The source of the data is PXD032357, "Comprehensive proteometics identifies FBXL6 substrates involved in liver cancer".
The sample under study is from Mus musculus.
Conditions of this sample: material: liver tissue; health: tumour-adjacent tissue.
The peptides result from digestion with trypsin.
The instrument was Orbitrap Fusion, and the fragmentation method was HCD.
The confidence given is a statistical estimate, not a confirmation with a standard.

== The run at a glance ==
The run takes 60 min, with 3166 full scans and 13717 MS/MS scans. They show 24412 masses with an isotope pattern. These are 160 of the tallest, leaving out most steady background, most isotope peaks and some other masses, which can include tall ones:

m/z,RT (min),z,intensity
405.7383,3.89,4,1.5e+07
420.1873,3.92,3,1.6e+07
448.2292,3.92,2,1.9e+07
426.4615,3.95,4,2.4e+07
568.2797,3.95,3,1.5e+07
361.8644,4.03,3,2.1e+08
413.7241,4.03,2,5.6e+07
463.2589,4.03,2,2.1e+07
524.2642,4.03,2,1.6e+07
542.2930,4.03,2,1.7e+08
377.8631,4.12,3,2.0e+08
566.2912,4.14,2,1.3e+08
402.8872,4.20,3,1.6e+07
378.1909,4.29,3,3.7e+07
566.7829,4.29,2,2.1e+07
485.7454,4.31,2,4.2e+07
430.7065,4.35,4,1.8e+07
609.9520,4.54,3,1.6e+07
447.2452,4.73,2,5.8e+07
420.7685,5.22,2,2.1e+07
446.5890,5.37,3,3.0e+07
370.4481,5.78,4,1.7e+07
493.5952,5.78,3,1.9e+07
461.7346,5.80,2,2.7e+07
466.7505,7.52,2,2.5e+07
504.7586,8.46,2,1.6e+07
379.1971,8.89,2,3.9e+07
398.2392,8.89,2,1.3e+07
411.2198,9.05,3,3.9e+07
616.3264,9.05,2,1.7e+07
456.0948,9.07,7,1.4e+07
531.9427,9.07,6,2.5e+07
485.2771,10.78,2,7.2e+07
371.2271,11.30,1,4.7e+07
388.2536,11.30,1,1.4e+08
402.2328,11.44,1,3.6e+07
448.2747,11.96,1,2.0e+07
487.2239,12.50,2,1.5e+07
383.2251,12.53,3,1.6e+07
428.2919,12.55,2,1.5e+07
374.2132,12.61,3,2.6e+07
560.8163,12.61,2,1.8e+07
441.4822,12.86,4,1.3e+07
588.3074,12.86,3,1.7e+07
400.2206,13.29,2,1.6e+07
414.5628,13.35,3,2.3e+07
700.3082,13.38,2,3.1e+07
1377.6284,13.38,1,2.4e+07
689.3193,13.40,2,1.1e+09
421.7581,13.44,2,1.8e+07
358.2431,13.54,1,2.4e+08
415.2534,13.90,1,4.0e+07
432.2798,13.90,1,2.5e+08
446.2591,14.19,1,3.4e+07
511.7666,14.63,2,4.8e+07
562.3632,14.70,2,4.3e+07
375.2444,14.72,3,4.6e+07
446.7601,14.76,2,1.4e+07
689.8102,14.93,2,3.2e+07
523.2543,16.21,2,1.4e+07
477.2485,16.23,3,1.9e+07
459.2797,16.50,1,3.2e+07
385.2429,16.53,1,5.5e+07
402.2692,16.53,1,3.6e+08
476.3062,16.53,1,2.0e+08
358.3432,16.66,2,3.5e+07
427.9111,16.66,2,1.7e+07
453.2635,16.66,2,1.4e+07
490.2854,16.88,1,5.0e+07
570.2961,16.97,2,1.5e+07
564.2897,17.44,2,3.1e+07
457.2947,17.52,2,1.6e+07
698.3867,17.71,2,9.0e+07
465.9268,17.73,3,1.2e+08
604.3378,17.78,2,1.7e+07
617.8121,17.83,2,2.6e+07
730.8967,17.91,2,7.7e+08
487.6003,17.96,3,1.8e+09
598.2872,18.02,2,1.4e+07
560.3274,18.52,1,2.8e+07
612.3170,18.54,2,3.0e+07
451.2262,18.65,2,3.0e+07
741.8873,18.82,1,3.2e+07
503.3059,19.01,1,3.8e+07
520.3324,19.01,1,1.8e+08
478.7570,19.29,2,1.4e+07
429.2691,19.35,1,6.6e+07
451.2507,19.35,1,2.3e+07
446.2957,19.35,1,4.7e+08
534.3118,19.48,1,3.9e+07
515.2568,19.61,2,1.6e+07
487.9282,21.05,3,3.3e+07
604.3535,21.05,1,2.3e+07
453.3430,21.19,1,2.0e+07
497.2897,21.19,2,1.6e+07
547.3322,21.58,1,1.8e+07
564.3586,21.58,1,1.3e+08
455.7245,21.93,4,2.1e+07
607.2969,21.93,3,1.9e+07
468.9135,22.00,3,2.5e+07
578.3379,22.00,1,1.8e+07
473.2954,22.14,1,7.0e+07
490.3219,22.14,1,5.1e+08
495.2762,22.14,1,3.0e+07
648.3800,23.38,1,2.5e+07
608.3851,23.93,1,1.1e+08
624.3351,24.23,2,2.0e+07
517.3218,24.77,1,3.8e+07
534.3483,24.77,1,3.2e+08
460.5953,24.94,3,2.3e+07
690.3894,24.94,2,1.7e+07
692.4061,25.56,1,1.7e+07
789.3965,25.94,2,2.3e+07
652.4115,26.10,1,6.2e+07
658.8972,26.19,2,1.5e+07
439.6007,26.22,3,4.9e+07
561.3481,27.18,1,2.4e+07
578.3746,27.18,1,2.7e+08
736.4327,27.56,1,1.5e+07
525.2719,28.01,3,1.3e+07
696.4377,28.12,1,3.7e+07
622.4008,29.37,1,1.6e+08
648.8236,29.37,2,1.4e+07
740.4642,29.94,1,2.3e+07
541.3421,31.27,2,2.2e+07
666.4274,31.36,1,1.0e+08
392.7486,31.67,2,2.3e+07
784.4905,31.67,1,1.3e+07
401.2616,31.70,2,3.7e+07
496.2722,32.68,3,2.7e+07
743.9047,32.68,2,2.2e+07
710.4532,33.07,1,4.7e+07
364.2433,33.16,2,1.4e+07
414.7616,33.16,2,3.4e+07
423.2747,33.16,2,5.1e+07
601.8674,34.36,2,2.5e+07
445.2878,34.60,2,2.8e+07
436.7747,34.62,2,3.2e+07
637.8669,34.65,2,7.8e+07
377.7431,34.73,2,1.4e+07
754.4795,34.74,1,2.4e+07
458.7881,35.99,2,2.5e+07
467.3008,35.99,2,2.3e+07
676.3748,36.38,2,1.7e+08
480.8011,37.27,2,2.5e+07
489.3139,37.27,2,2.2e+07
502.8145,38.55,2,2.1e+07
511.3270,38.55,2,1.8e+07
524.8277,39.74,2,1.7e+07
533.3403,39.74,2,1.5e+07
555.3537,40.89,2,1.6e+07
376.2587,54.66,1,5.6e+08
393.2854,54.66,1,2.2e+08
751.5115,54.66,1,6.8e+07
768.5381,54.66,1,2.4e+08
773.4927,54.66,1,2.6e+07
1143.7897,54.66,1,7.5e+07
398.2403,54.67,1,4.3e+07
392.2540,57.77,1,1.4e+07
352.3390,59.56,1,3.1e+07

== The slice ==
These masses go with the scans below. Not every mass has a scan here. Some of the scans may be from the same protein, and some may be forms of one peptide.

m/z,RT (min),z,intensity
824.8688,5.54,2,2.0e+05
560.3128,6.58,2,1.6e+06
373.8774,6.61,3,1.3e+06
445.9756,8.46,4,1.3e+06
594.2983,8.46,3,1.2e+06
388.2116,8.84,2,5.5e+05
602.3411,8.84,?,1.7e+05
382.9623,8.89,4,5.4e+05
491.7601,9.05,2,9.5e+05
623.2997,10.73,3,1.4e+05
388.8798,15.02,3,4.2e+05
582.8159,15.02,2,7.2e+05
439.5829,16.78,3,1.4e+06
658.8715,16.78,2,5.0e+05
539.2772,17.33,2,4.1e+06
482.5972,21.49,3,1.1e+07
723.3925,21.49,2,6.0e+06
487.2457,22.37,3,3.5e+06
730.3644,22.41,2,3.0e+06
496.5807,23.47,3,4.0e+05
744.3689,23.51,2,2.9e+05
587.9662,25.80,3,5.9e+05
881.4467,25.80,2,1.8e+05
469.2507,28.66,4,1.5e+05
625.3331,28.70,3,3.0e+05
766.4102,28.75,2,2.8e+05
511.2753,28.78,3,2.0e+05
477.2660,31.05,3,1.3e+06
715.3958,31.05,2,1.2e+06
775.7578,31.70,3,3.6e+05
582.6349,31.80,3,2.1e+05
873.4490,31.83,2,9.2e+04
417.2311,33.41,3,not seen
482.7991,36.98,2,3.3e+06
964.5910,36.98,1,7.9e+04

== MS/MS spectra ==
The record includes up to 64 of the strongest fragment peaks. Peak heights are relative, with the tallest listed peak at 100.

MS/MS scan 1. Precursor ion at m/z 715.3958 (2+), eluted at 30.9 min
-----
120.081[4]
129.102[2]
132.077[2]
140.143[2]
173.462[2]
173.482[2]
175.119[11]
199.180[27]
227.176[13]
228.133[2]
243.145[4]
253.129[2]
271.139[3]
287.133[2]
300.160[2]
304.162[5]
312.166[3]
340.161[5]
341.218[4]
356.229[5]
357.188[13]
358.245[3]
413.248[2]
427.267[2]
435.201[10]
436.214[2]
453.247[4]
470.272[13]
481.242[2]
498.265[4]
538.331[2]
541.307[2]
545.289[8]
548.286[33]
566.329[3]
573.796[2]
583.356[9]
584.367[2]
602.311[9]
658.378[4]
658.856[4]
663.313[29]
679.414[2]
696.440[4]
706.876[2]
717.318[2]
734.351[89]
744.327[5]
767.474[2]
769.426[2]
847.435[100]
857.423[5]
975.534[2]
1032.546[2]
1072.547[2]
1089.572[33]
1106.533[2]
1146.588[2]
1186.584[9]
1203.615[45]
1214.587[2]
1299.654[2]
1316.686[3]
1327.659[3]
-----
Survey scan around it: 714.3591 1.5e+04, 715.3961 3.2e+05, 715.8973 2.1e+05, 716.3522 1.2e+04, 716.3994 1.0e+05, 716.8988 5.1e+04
Fragment ions:
y(7): 847.435
y(6): 734.351
y(9): 1203.615
y(8): 1089.572
y(4): 548.286
y(5): 663.313
a(2): 199.180
b(2): 227.176
internal NK(gg): 357.188
internal LNK(gg): 470.272
y(1): 175.119
y(3): 435.201
y(9)-NH3: 1186.584
b(4): 583.356
y(9)++: 602.311
y(8)++: 545.289
y(2): 304.162
internal K(gg)L: 356.229
b(3): 341.218
y(10)++: 658.856
b(5): 696.440
b(4)-NH3: 566.329
y(2)-NH3: 287.133
internal LN: 228.133
internal NK(gg)LA: 541.307
internal K(gg)LA: 427.267
b(5)-NH3: 679.414
y(8)-NH3: 1072.547
b(6): 767.474
y(6)-NH3: 717.318
precursor-NH3++: 706.876
Possible identities:
- LLNK(gg)LADLMER - very high

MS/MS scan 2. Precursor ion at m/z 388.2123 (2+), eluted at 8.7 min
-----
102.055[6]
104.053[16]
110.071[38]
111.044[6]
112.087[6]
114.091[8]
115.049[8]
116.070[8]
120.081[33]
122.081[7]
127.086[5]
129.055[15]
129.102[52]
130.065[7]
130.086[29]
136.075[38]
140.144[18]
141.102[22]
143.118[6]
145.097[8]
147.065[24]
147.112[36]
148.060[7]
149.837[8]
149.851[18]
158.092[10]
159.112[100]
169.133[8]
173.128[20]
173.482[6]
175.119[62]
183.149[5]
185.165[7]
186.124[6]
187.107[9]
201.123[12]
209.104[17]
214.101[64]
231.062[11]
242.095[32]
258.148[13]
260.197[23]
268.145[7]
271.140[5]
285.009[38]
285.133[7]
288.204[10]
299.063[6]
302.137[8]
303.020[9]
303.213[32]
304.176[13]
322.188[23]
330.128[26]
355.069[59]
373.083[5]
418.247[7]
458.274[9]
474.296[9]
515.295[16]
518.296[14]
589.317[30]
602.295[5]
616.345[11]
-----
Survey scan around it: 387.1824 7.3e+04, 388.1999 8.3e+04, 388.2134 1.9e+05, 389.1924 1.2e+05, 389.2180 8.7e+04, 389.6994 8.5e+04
Fragment ions:
a(2): 159.112
y(1)-H2O: 129.102
y(1): 147.112
y(5): 589.317
y(1)-NH3: 130.086
internal VDD: 330.128
y(2): 260.197
y(4): 474.296
b(2): 187.107
b(3): 302.137
Possible identities:
- SVDDVIK - high

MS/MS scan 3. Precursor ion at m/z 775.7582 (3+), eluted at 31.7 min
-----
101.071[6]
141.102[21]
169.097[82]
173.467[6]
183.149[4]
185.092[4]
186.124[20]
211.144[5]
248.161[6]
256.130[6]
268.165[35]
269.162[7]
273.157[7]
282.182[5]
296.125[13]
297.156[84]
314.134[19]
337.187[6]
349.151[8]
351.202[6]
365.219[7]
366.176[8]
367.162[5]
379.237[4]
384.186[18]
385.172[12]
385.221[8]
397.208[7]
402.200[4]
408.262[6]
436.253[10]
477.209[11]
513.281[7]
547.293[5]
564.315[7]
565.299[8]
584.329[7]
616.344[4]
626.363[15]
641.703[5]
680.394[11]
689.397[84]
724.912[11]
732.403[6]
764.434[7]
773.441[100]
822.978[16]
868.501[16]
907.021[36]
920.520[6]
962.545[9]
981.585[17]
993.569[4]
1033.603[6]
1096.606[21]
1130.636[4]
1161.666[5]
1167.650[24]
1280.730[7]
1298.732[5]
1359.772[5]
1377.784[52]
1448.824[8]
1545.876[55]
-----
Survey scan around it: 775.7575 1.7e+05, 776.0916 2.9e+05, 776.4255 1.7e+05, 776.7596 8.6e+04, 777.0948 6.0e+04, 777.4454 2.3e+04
Fragment ions:
y(13)++: 773.441
y(11)++: 689.397
internal PAQ: 297.156
internal PA: 169.097
y(13): 1545.876
y(11): 1377.784
y(16)++: 907.021
internal PAV: 268.165
y(9): 1167.650
internal PA-CO: 141.102
y(8): 1096.606
b(3): 314.134
internal SPAQ: 384.186
y(7): 981.585
y(6): 868.501
y(14)++: 822.978
y(5): 626.363
b(3)-H2O: 296.125
b(4): 385.172
y(12)++: 724.912
y(11)-H2O++: 680.394
internal PAVPA: 436.253
y(17)-NH3++: 962.545
y(3): 385.221
internal PAPLAD: 565.299
y(12): 1448.824
internal PLAD: 397.208
y(4): 513.281
y(9)++: 584.329
y(13)-H2O++: 764.434
internal PAQPAV: 564.315
y(10): 1280.730
internal PAVP: 365.219
y(2): 248.161
internal SPA: 256.130
immonium Q: 101.071
b(4)-H2O: 367.162
y(11)-H2O: 1359.772
internal PL: 211.144
internal APL: 282.182
internal SP: 185.092
internal PAPL: 379.237
internal PL-CO: 183.149
Possible identities:
- (ac)-SSPAQPAVPAPLADLK(gg)IQHTK - very high

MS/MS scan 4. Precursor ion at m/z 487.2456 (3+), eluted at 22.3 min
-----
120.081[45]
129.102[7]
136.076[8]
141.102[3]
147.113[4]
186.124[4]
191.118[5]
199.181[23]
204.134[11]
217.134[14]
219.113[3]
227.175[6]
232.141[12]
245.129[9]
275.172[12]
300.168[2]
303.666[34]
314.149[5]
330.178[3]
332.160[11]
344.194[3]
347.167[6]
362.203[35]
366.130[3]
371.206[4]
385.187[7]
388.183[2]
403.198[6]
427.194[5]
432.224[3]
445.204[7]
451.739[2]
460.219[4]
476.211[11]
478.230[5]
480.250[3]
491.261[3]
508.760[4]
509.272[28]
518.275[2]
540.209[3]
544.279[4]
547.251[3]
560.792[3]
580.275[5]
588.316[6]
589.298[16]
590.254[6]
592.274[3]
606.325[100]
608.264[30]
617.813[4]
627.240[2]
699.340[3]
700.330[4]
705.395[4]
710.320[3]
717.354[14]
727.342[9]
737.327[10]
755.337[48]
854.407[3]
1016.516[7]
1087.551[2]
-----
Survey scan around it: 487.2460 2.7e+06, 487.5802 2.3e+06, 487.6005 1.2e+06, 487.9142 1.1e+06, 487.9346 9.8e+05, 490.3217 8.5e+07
Fragment ions:
y(6): 606.325
b(5): 755.337
immonium F: 120.081
y(4): 362.203
y(6)++: 303.666
b(4): 608.264
y(5): 509.272
y(6)-NH3: 589.298
internal PF-CO: 217.134
y(3): 275.172
y(2): 204.134
internal PFS: 332.160
b(5)-H2O: 737.327
internal PF: 245.129
a(5): 727.342
immonium Y: 136.076
b(3): 445.204
y(1)-H2O: 129.102
y(6)-H2O: 588.316
internal PFSA: 403.198
b(4)-H2O: 590.254
b(3)-H2O: 427.194
a(4): 580.275
internal PFS-H2O: 314.149
y(2)-H2O: 186.124
y(1): 147.113
y(7): 705.395
internal PFSAG: 460.219
internal SDY: 366.130
b(6): 854.407
y(5)-H2O: 491.261
b(2): 330.178
y(4)-H2O: 344.194
Possible identities:
- K(gg)SDYFVPFSAGK - very high

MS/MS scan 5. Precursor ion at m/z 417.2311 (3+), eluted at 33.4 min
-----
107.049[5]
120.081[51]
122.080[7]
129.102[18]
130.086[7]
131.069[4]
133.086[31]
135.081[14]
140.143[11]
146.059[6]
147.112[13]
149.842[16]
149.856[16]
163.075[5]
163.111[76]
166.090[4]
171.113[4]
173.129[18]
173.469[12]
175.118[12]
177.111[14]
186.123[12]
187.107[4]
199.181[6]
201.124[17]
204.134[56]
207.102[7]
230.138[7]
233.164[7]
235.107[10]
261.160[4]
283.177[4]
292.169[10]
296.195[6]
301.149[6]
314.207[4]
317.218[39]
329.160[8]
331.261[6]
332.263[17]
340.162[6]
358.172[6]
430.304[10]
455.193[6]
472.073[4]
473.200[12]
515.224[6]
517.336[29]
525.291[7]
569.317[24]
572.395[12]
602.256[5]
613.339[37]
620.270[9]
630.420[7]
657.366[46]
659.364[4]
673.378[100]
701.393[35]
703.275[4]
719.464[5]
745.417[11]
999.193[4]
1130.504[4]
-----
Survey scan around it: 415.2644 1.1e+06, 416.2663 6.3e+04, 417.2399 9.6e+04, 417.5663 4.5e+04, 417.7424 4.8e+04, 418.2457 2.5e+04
Fragment ions:
y(2): 204.134
immonium F: 120.081
y(3): 317.218
y(5): 517.336
y(1)-H2O: 129.102
y(1): 147.112
y(2)-H2O: 186.123
b(3): 473.200
y(4): 430.304
b(4): 620.270
y(1)-NH3: 130.086
y(6): 630.420
b(2)-H2O: 340.162
internal LSL-H2O: 296.195
b(3)-H2O: 455.193
b(2): 358.172
b(4)-H2O: 602.256
internal LSL: 314.207
y(2)-NH3: 187.107
Possible identities:
- DK(gg)DFLSLIGK - very high

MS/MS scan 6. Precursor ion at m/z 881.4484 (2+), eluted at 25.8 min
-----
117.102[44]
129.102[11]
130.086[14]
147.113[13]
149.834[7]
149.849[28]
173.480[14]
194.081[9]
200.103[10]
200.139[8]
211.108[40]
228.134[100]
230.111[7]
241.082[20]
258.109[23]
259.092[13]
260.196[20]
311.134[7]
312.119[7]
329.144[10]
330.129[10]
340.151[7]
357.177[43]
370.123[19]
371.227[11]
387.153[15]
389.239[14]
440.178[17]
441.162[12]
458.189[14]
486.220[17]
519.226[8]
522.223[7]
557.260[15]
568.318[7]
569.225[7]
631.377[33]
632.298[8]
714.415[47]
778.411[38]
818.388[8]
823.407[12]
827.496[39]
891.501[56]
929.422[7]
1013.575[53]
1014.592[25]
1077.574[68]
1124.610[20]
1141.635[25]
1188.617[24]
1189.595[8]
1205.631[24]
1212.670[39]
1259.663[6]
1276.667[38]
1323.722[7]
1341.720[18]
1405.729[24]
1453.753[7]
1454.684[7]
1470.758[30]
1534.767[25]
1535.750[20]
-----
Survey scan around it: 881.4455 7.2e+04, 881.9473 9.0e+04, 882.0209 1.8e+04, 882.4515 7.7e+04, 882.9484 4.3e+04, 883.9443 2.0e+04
Fragment ions:
b(2): 228.134
y(7): 1077.574
y(6): 891.501
y(7)-CH4SO: 1013.575
y(5)-CH4SO: 714.415
b(3): 357.177
b(2)-NH3: 211.108
y(6)-CH4SO: 827.496
y(9)-CH4SO: 1212.670
y(9): 1276.667
y(5): 778.411
y(4): 631.377
y(11)-CH4SO: 1470.758
y(8)-CH4SO: 1141.635
y(11): 1534.767
y(8)-NH3: 1188.617
y(8): 1205.631
internal QE: 258.109
y(2): 260.196
internal EE-H2O: 241.082
y(10)-CH4SO: 1341.720
b(4): 486.220
internal QEE: 387.153
b(5): 557.260
y(1)-NH3: 130.086
y(3): 389.239
internal QEEA: 458.189
y(1): 147.113
internal EE: 259.092
y(1)-H2O: 129.102
y(3)-H2O: 371.227
internal EEA: 330.129
internal EAQ: 329.144
internal AQ: 200.103
a(2): 200.139
internal M(ox)K(gg)E: 519.226
internal EEA-H2O: 312.119
b(3)-NH3: 340.151
internal QE-CO: 230.111
internal EAQ-H2O: 311.134
Possible identities:
- VQEEAQWLM(ox)K(gg)ELK - very high

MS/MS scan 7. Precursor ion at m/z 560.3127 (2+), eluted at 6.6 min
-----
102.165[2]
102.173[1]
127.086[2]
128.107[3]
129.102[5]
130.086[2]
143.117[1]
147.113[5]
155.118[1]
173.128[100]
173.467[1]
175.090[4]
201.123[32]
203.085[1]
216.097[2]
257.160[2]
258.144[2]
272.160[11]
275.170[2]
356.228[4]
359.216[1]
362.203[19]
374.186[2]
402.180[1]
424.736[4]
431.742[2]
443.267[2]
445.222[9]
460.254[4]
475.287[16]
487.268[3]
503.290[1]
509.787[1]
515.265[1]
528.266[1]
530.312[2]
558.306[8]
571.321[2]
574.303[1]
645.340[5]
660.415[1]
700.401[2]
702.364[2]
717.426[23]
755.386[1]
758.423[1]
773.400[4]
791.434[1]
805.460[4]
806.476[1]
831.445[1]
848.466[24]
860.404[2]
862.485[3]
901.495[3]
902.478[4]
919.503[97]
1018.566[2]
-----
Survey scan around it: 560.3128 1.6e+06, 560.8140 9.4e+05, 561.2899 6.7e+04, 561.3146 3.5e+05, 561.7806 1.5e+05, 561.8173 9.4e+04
Fragment ions:
a(2): 173.128
y(7): 919.503
b(2): 201.123
y(6): 848.466
y(5): 717.426
y(3): 362.203
y(4): 475.287
b(3): 272.160
internal AMK(gg): 445.222
internal AMK(gg)I: 558.306
y(1): 147.113
y(1)-H2O: 129.102
b(5): 645.340
internal K(gg)I: 356.228
y(7)-NH3: 902.478
y(6)++: 424.736
y(7)++: 460.254
internal AM-CO: 175.090
internal MK(gg)I: 487.268
y(7)-H2O: 901.495
y(1)-NH3: 130.086
y(2): 275.170
internal K(gg)ISQ: 571.321
y(2)-NH3: 258.144
y(8): 1018.566
internal SQ: 216.097
internal MK(gg): 374.186
y(2)-H2O: 257.160
y(5)-NH3: 700.401
y(6)-NH3: 831.445
internal MK(gg)IS: 574.303
y(8)++: 509.787
internal AM: 203.085
y(5)++: 359.216
b(6): 758.423
Possible identities:
- TVAMK(gg)ISQK - very high

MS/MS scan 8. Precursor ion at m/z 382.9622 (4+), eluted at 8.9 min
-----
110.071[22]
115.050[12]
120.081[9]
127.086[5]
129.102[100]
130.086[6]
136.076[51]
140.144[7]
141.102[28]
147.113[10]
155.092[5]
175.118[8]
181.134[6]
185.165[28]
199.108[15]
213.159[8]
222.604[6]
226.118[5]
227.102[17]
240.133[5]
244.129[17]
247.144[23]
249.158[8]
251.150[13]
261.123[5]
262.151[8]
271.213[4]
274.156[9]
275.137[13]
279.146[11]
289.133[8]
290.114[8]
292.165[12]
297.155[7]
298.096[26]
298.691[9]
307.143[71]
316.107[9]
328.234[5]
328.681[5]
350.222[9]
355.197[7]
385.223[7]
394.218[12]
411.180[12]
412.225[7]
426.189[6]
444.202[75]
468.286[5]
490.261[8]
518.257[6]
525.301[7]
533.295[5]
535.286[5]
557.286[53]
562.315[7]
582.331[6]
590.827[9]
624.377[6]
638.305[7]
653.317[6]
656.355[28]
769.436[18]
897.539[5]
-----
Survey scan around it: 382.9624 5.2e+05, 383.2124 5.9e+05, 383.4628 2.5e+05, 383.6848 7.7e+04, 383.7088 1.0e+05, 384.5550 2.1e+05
Fragment ions:
y(1)-H2O: 129.102
y(3): 444.202
y(2): 307.143
y(4): 557.286
immonium Y: 136.076
y(5): 656.355
internal LV-CO: 185.165
internal HC(cam): 298.096
immonium H: 110.071
y(6): 769.436
internal PE: 227.102
internal PE-CO: 199.108
internal IH: 251.150
b(2)-NH3: 275.137
internal IHC(cam): 411.180
b(2): 292.165
y(4)++: 279.146
y(1): 147.113
b(2)-H2O: 274.156
internal LV: 213.159
y(2)-H2O: 289.133
y(2)-NH3: 290.114
y(6)++: 385.223
y(3)++: 222.604
b(4): 518.257
y(3)-H2O: 426.189
y(1)-NH3: 130.086
y(5)++: 328.681
internal YP: 261.123
Possible identities:
- KYPEK(gg)LVIHC(cam)K - high
- K(gg)YPEKLVIHC(cam)K - very low
The site of the modification is ambiguous.

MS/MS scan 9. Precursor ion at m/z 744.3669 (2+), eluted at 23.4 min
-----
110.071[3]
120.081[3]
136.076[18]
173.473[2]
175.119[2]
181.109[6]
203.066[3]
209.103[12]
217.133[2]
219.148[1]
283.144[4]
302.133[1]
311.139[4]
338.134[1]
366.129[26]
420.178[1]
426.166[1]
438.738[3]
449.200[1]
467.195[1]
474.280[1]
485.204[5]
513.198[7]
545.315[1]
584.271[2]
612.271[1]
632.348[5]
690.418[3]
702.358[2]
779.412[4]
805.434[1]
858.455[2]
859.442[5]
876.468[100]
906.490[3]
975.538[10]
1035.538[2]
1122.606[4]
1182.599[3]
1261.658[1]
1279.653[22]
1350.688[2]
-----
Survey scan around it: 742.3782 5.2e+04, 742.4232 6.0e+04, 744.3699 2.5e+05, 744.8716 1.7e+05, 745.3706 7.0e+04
Fragment ions:
y(7): 876.468
b(3): 366.129
immonium Y: 136.076
y(8): 975.538
b(4): 513.198
a(4): 485.204
y(7)-NH3: 859.442
y(5): 632.348
internal YF-CO: 283.144
y(9): 1122.606
y(6): 779.412
internal YF: 311.139
immonium F: 120.081
y(7)++: 438.738
b(2): 203.066
y(7)-H2O: 858.455
y(1): 175.119
internal PFSAGK(gg): 702.358
a(5): 584.271
a(3): 338.134
y(4): 545.315
b(5): 612.271
internal DYF: 426.166
y(3): 474.280
Possible identities:
- SDYFVPFSAGK(gg)R - very high

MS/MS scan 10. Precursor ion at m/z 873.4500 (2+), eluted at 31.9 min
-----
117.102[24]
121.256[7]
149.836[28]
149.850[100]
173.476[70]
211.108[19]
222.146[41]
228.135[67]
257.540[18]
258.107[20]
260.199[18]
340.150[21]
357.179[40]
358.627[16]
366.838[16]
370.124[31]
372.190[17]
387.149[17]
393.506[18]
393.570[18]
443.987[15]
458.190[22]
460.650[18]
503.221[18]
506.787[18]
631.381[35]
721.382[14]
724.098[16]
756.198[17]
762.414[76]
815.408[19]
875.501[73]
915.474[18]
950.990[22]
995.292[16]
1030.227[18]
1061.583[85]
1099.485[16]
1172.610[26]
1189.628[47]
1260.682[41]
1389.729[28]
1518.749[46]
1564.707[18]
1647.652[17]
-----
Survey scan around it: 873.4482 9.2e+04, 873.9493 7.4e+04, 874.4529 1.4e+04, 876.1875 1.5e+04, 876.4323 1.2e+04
Relative to scan 6, the neutral mass is about 16.00 Da lighter. The peaks in common include that scan's b(2), b(3), y(2) and y(4). Shifted by that mass: scan 6's y(5) to 762.414, y(6) to 875.501, y(7) to 1061.583, y(8) to 1189.628, y(9) to 1260.682.
Fragment ions:
y(7): 1061.583
y(5): 762.414
y(6): 875.501
b(2): 228.135
y(8): 1189.628
y(11): 1518.749
y(9): 1260.682
b(3): 357.179
y(4): 631.381
y(10): 1389.729
y(8)-NH3: 1172.610
internal QEEA: 458.190
b(3)-NH3: 340.150
internal QE: 258.107
b(2)-NH3: 211.108
y(12)-NH3++: 815.408
y(2): 260.199
internal K(gg)E: 372.190
internal QEE: 387.149
Possible identities:
- VQEEAQWLMK(gg)ELK - high
- VQEEAQWLMKELK(gg) - very low
The site of the modification is ambiguous.

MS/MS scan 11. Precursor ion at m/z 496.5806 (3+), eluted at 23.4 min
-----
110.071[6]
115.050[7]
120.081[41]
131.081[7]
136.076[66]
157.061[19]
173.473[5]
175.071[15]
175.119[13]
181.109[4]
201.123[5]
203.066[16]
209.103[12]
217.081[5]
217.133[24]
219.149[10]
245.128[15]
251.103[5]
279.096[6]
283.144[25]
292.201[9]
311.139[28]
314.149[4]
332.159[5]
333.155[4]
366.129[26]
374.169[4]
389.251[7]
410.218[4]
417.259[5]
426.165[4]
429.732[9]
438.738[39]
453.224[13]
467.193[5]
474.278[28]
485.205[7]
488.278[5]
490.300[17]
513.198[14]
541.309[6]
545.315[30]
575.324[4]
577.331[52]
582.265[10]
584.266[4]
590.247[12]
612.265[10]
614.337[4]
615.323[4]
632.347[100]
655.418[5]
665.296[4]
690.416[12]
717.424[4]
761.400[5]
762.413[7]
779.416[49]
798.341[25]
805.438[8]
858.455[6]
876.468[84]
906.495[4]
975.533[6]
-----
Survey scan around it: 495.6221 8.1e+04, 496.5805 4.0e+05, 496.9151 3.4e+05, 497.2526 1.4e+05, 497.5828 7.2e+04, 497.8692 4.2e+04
The same neutral mass as scan 9, in a different charge state and at about the same time. Recurring here: scan 9's y(1), y(3), y(4), y(5), y(6), y(7), y(7)++ and y(8).
Fragment ions:
y(5): 632.347
y(7): 876.468
immonium Y: 136.076
y(6): 779.416
immonium F: 120.081
y(7)++: 438.738
y(4): 545.315
y(3): 474.278
internal YF: 311.139
b(3): 366.129
internal YF-CO: 283.144
internal PF-CO: 217.133
b(2): 203.066
a(2): 175.071
internal PF: 245.128
b(4): 513.198
y(1): 175.119
b(5): 612.265
y(7)-H2O++: 429.732
a(4): 485.205
y(8): 975.533
internal DY: 279.096
y(7)-H2O: 858.455
internal DY-CO: 251.103
internal PFS: 332.159
y(6)-H2O: 761.400
y(2): 417.259
internal DYF: 426.165
y(5)-H2O: 614.337
y(5)-NH3: 615.323
internal PFS-H2O: 314.149
Possible identities:
- SDYFVPFSAGK(gg)R - very high

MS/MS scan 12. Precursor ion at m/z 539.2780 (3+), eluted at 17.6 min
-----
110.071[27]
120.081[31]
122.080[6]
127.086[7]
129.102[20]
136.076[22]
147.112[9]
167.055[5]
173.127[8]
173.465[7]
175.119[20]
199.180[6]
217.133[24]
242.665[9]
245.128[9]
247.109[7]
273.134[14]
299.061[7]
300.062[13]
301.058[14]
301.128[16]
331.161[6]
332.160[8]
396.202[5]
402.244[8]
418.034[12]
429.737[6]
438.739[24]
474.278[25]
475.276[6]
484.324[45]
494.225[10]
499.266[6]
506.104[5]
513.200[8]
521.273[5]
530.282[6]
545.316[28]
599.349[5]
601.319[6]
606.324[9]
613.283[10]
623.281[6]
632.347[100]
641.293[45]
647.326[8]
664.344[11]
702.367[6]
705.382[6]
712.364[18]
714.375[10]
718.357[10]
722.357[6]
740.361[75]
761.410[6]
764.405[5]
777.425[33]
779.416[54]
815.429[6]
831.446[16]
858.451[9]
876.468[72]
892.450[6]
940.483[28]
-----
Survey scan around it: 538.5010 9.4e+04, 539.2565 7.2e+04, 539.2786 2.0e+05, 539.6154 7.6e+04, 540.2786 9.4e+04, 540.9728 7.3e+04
Compared with scan 11, this peptide measures about 128.09 Da heavier. Shared peaks include that scan's y(1), y(3), y(4), y(5), y(6), y(7) and y(7)++. Moved by the same mass: that scan's b(2) to 331.161 (b(3) here), b(3) to 494.225 (b(4) here), b(4) to 641.293 (b(5) here), b(5) to 740.361 (b(6) here).
Fragment ions:
y(5): 632.347
b(6): 740.361
y(7): 876.468
y(6): 779.416
b(5): 641.293
immonium F: 120.081
y(4): 545.316
y(3): 474.278
internal PF-CO: 217.133
y(7)++: 438.739
immonium Y: 136.076
y(1): 175.119
a(6): 712.364
b(4): 494.225
y(7)-H2O: 858.451
internal PF: 245.128
internal SDYF: 513.200
internal PFS: 332.160
b(5)-H2O: 623.281
b(6)-H2O: 722.357
b(3): 331.161
y(7)-H2O++: 429.737
y(6)-H2O: 761.410
Possible identities:
- KSDYFVPFSAGK(gg)R - very high
Probably mixed in: HYLFDVQR/2 at m/z 539.28, with b(2) 301.128, y(3) 402.244, y(5) 664.344, y(6) 777.425, y(7) 940.483

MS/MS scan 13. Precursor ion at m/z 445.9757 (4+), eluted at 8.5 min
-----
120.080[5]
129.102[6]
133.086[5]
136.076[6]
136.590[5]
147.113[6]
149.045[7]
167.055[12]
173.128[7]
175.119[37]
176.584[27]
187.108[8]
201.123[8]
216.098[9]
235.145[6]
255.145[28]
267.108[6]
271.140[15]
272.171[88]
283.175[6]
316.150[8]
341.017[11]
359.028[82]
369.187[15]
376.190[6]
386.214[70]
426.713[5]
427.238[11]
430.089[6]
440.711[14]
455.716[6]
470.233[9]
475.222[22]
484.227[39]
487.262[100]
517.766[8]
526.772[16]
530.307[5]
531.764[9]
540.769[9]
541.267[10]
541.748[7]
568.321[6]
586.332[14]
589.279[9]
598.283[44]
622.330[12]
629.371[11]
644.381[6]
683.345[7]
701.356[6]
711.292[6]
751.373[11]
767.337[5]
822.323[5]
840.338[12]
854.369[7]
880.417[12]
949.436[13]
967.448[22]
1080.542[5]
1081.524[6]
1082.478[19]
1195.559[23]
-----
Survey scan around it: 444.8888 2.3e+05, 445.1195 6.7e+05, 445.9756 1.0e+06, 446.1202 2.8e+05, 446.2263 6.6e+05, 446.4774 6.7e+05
Fragment ions:
y(4): 487.262
y(2): 272.171
y(3): 386.214
b(9)++: 598.283
b(7)++: 484.227
y(1): 175.119
y(2)-NH3: 255.145
b(9): 1195.559
b(7): 967.448
b(7)-H2O++: 475.222
y(3)-NH3: 369.187
y(5): 586.332
b(6)++: 440.711
b(7)-H2O: 949.436
b(6): 880.417
b(4): 622.330
b(5): 751.373
b(8)++ M+1: 541.267
b(8)-H2O++: 531.764
internal TN: 216.098
b(9)-H2O++: 589.279
b(8)++: 540.769
y(4)-NH3: 470.233
internal SLD: 316.150
internal SL: 201.123
internal SL-CO: 173.128
y(6)-H2O: 683.345
y(6): 701.356
internal EH: 267.108
b(5)++: 376.190
y(5)-H2O: 568.321
b(8): 1080.542
y(2)++: 136.590
Possible identities:
- IK(gg)EHEESLDVTNPR - very high

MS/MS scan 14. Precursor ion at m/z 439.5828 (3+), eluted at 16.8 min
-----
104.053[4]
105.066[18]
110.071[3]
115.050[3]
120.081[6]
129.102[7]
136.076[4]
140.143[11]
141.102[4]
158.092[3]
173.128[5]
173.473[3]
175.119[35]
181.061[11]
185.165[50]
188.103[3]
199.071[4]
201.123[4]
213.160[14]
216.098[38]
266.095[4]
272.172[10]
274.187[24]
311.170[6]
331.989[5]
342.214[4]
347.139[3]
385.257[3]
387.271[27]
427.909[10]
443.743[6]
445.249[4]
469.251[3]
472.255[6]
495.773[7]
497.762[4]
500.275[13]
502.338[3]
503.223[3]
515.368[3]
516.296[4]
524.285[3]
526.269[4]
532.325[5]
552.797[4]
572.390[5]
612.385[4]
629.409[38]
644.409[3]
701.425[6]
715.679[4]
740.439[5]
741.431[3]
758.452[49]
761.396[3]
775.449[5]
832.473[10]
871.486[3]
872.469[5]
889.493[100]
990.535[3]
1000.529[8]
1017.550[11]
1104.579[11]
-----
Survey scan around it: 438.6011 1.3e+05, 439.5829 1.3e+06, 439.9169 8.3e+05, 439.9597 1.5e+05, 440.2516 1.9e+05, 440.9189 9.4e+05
Fragment ions:
y(6): 889.493
a(2): 185.165
y(5): 758.452
internal SQ: 216.098
y(4): 629.409
y(1): 175.119
y(3): 387.271
y(2): 274.187
b(2): 213.160
y(7)-H2O++: 500.275
y(8): 1104.579
y(7): 1017.550
y(7)-NH3: 1000.529
y(5)-H2O: 740.439
internal LS-CO: 173.128
y(6)-NH3: 872.469
internal LS: 201.123
immonium M: 104.053
y(4)-NH3: 612.385
y(6)++: 445.249
y(8)++: 552.797
internal SQM: 347.139
y(6)-H2O: 871.486
internal SQ-CO: 188.103
y(1)-NH3: 158.092
y(5)-NH3: 741.431
Possible identities:
- VLSQMEK(gg)IVR - very high

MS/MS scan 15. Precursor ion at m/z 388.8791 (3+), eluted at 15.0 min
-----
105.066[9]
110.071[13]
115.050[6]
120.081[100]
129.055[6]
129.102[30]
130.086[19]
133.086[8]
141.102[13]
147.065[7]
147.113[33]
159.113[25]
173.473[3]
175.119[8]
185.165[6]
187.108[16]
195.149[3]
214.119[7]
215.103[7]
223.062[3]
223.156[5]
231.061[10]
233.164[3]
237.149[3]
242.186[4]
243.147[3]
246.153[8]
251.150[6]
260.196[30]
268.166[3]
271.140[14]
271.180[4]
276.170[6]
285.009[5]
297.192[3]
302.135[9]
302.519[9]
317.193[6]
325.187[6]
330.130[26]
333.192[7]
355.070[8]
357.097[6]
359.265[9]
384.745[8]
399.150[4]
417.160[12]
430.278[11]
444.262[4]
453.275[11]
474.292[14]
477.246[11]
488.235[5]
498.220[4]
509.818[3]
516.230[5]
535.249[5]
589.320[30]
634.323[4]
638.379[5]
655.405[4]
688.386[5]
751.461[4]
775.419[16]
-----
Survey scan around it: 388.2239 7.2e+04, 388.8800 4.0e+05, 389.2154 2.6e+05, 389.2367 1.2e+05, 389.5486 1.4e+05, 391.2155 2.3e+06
Compared with scan 2, this peptide measures about 389.21 Da heavier. The peaks in common include scan 2's y(1), y(2), y(4) and y(5).
Fragment ions:
immonium F: 120.081
y(1): 147.113
y(5): 589.320
y(1)-H2O: 129.102
y(2): 260.196
internal VDD: 330.130
y(1)-NH3: 130.086
y(7): 775.419
y(4): 474.292
internal SVDD: 417.160
b(3): 477.246
y(3): 359.265
internal SVD: 302.135
y(6): 688.386
y(2)-H2O: 242.186
Possible identities:
- FK(gg)SVDDVIK - very high

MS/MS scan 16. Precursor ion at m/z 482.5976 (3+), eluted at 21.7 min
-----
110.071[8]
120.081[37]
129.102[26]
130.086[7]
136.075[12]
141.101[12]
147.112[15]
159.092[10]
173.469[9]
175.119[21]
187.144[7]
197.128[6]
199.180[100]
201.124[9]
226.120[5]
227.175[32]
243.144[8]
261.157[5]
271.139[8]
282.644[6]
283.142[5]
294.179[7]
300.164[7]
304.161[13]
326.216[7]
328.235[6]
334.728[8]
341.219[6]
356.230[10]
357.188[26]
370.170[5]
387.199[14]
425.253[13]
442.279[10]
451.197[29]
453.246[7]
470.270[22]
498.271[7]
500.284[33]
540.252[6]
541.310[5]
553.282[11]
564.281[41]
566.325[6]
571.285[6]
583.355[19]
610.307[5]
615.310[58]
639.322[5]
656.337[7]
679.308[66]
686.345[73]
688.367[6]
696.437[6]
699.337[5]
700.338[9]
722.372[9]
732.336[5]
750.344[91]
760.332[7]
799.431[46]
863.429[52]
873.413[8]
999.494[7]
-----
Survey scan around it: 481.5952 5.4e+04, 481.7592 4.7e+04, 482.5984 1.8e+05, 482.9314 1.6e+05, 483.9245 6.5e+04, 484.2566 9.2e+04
Against scan 1, the neutral mass is about 15.99 Da heavier. Recurring here: that scan's b(2), b(3), b(4), b(5), y(1) and y(2). Shifted by that mass: that scan's y(3) to 451.197, y(4) to 564.281, y(5) to 679.308, y(6) to 750.344, y(7) to 863.429.
Fragment ions:
a(2): 199.180
y(6): 750.344
y(6)-CH4SO: 686.345
y(5): 679.308
y(5)-CH4SO: 615.310
y(7): 863.429
y(7)-CH4SO: 799.431
y(4): 564.281
y(4)-CH4SO: 500.284
b(2): 227.175
y(3): 451.197
internal NK(gg): 357.188
internal LNK(gg): 470.270
y(1): 175.119
b(4): 583.355
y(3)-CH4SO: 387.199
y(2): 304.161
y(8)++: 553.282
internal K(gg)L: 356.230
b(5): 696.437
y(4)++: 282.644
internal K(gg)L-CO: 328.235
b(4)-NH3: 566.325
b(3): 341.219
y(6)-H2O: 732.336
internal NK(gg)LA: 541.310
y(9)++: 610.307
Possible identities:
- LLNK(gg)LADLM(ox)ER - very high

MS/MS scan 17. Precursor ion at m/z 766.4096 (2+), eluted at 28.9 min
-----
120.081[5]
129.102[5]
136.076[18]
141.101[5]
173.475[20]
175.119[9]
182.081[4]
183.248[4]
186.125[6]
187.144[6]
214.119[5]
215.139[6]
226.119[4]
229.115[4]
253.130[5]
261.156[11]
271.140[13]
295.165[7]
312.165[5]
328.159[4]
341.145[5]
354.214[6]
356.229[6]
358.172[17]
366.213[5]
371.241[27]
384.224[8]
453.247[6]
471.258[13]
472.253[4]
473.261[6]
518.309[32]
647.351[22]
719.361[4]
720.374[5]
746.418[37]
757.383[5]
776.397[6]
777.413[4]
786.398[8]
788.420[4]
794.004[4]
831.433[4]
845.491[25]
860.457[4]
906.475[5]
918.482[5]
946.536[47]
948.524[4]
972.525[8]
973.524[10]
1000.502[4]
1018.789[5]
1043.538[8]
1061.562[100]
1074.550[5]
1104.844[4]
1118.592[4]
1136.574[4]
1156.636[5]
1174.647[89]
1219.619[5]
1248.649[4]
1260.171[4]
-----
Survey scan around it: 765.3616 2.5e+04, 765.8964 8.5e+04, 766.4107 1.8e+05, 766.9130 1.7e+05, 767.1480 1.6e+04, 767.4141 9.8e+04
Fragment ions:
y(9): 1061.562
y(10): 1174.647
y(8): 946.536
y(6): 746.418
y(4): 518.309
y(3): 371.241
y(7): 845.491
y(5): 647.351
b(2): 358.172
b(3): 471.258
y(1): 175.119
b(6): 786.398
y(3)-NH3: 354.214
internal K(gg)L: 356.229
b(3)-H2O: 453.247
y(10)-H2O: 1156.636
immonium F: 120.081
b(2)-NH3: 341.145
Possible identities:
- DK(gg)LDTVVEFPVR - very high

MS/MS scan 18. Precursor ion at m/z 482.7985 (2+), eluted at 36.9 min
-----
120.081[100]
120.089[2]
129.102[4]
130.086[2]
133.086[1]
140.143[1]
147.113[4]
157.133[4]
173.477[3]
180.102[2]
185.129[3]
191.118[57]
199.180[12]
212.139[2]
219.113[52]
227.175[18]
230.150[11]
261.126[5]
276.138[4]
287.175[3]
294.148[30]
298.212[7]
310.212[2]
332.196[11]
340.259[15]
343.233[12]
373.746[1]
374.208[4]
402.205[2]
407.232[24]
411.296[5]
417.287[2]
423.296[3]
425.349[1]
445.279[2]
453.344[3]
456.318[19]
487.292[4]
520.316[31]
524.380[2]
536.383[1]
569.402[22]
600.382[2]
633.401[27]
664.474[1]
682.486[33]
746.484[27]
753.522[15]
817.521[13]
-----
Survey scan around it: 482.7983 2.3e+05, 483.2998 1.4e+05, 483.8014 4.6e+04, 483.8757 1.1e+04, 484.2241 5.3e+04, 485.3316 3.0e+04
Fragment ions:
immonium F: 120.081
a(2): 191.118
b(2): 219.113
y(6)-CH4SO: 682.486
y(4): 520.316
y(2): 294.148
y(5): 633.401
y(6): 746.484
y(3): 407.232
y(5)-CH4SO: 569.402
y(4)-CH4SO: 456.318
internal LL: 227.175
internal LLL: 340.259
y(7)-CH4SO: 753.522
y(7): 817.521
internal LL-CO: 199.180
y(3)-CH4SO: 343.233
b(3): 332.196
y(2)-CH4SO: 230.150
internal ALL: 298.212
internal LM(ox): 261.126
internal ALLL: 411.296
internal LLM(ox): 374.208
y(1): 147.113
internal LLLM(ox): 487.292
y(1)-H2O: 129.102
y(2)-H2O: 276.138
internal AL-CO: 157.133
internal AL: 185.129
internal LLLL: 453.344
y(1)-NH3: 130.086
a(4): 417.287
b(4): 445.279
y(6)++: 373.746
Possible identities:
- FALLLLM(ox)K - very high

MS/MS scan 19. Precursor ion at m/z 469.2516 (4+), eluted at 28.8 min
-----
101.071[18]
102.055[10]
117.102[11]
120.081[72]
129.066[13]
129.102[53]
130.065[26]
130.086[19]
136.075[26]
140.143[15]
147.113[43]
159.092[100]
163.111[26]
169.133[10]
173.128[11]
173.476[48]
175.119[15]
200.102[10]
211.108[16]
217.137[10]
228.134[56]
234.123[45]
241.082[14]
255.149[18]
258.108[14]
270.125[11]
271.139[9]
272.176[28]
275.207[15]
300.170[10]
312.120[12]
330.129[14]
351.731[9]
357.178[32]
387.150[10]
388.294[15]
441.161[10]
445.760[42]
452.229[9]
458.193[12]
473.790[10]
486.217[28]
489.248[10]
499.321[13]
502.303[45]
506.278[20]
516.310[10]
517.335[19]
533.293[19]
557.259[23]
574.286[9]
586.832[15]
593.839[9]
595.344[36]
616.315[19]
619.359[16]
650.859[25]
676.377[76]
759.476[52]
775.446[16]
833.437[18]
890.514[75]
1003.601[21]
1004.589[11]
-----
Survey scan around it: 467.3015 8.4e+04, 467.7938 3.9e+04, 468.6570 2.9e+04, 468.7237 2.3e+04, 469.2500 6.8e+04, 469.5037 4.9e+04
Against scan 10, this peptide measures about 128.09 Da heavier. Recurring here: scan 10's b(2) and b(3). Moved by the same mass: scan 10's y(2) to 388.294 (y(3) here), y(4) to 759.476 (y(5) here), y(5) to 890.514 (y(6) here), y(6) to 1003.601 (y(7) here).
Fragment ions:
immonium W: 159.092
y(6): 890.514
b(2): 228.134
y(1)-H2O: 129.102
y(5): 759.476
y(7)++: 502.303
y(1): 147.113
y(6)++: 445.760
y(8)++: 595.344
b(3): 357.178
internal WL-CO: 272.176
b(4): 486.217
y(9)-NH3++: 650.859
b(5): 557.259
y(7): 1003.601
y(1)-NH3: 130.086
y(4): 517.335
internal LMK(gg)E: 616.315
immonium Q: 101.071
b(2)-NH3: 211.108
y(2): 275.207
y(3): 388.294
y(8)-NH3++: 586.832
internal QE: 258.108
internal EEA: 330.129
y(4)-H2O: 499.321
internal EEA-H2O: 312.120
internal QEE: 387.150
internal WL: 300.170
internal AQ: 200.102
immonium E: 102.055
Possible identities:
- VQEEAQWLMK(gg)ELKK - very high

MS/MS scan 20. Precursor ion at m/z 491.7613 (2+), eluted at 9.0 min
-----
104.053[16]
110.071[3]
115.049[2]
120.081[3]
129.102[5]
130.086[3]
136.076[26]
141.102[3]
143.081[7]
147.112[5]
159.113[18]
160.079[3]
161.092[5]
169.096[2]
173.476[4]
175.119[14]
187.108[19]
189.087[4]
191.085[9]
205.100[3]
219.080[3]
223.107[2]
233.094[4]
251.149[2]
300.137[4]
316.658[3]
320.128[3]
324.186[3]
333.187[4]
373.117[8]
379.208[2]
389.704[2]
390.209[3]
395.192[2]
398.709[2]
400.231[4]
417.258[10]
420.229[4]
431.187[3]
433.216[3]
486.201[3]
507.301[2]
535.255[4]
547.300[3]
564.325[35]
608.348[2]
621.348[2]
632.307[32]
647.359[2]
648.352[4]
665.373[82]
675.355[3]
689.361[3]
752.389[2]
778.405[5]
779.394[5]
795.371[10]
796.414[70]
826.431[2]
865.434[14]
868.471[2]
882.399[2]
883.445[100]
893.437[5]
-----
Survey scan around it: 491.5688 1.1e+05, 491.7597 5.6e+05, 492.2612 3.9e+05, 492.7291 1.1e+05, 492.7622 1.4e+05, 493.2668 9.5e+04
Fragment ions:
y(6): 883.445
y(4): 665.373
y(5): 796.414
y(3): 564.325
b(2): 187.108
a(2): 159.113
immonium M: 104.053
y(1): 175.119
y(6)-H2O: 865.434
y(2): 417.258
internal SM-CO: 191.085
y(5)-NH3: 779.394
y(5)-H2O: 778.405
y(4)-NH3: 648.352
y(2)-NH3: 400.231
y(4)++: 333.187
b(3)-H2O: 300.137
internal MT: 233.094
immonium F: 120.081
internal SM: 219.080
internal MT-CO: 205.100
y(6)-H2O++: 433.216
internal SMT: 320.128
y(3)-NH3: 547.300
y(4)-H2O++: 324.186
y(4)-H2O: 647.359
b(2)-H2O: 169.096
y(5)++: 398.709
y(5)-H2O++: 389.704
Possible identities:
- VSMTFK(gg)R - very high

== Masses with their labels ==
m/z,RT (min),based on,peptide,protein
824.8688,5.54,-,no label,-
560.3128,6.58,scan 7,TVAMK(gg)ISQK,Aldh1a1
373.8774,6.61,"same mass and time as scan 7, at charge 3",TVAMK(gg)ISQK,Aldh1a1
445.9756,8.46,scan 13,IK(gg)EHEESLDVTNPR,Cyp2c40
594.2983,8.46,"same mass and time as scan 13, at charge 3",IK(gg)EHEESLDVTNPR,Cyp2c40
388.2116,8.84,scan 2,SVDDVIK,Aldh1a1
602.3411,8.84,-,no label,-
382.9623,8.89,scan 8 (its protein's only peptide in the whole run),KYPEK(gg)LVIHC(cam)K (site uncertain),Mtmr12 (rests on one peptide)
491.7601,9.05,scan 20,VSMTFK(gg)R,Laptm4a
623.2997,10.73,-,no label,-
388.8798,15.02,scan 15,FK(gg)SVDDVIK,Aldh1a1
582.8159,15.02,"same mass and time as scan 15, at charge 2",FK(gg)SVDDVIK,Aldh1a1
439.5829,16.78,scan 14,VLSQMEK(gg)IVR,Got1
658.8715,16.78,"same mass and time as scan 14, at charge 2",VLSQMEK(gg)IVR,Got1
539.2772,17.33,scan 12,KSDYFVPFSAGK(gg)R,Cyp2c40
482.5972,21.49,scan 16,LLNK(gg)LADLM(ox)ER,Aldh1a1 (or a close relative)
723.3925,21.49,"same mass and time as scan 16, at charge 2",LLNK(gg)LADLM(ox)ER,Aldh1a1 (or a close relative)
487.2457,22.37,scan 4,K(gg)SDYFVPFSAGK,Cyp2c40
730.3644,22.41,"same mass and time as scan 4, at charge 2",K(gg)SDYFVPFSAGK,Cyp2c40
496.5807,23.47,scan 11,SDYFVPFSAGK(gg)R,Cyp2c40
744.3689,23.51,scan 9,SDYFVPFSAGK(gg)R,Cyp2c40
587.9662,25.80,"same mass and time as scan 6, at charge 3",VQEEAQWLM(ox)K(gg)ELK,Cyp2c40
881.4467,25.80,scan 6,VQEEAQWLM(ox)K(gg)ELK,Cyp2c40
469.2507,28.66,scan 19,VQEEAQWLMK(gg)ELKK,Cyp2c40
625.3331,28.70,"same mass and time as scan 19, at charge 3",VQEEAQWLMK(gg)ELKK,Cyp2c40
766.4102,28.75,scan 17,DK(gg)LDTVVEFPVR,Usp4
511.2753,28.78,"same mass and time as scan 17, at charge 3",DK(gg)LDTVVEFPVR,Usp4
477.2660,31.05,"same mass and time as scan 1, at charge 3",LLNK(gg)LADLMER,Aldh1a1 (or a close relative)
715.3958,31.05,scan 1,LLNK(gg)LADLMER,Aldh1a1 (or a close relative)
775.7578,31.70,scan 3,(ac)-SSPAQPAVPAPLADLK(gg)IQHTK,Aldh1a1
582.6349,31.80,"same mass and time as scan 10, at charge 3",VQEEAQWLMK(gg)ELK (site uncertain),Cyp2c40
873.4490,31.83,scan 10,VQEEAQWLMK(gg)ELK (site uncertain),Cyp2c40
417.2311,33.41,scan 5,DK(gg)DFLSLIGK,Cyp2c40
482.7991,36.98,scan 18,FALLLLM(ox)K,Cyp2c40
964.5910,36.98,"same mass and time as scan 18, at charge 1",FALLLLM(ox)K,Cyp2c40

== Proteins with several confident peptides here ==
- Scans 1, 2, 3, 7, 15 and 16: 5 peptides of Aldehyde dehydrogenase 1A1 (Aldh1a1, P24549). These scans cover residues 2-22, 88-98, 411-419 and 491-499 of its 501 residues. 1 of the peptides could also come from a close relative.
- Scans 4, 5, 6, 9, 10, 11, 12, 13, 18 and 19: 8 peptides of Cytochrome P450 2C40 (Cyp2c40, P56657). These scans cover residues 145-158, 191-200, 248-261, 308-315 and 421-433 of its 491 residues.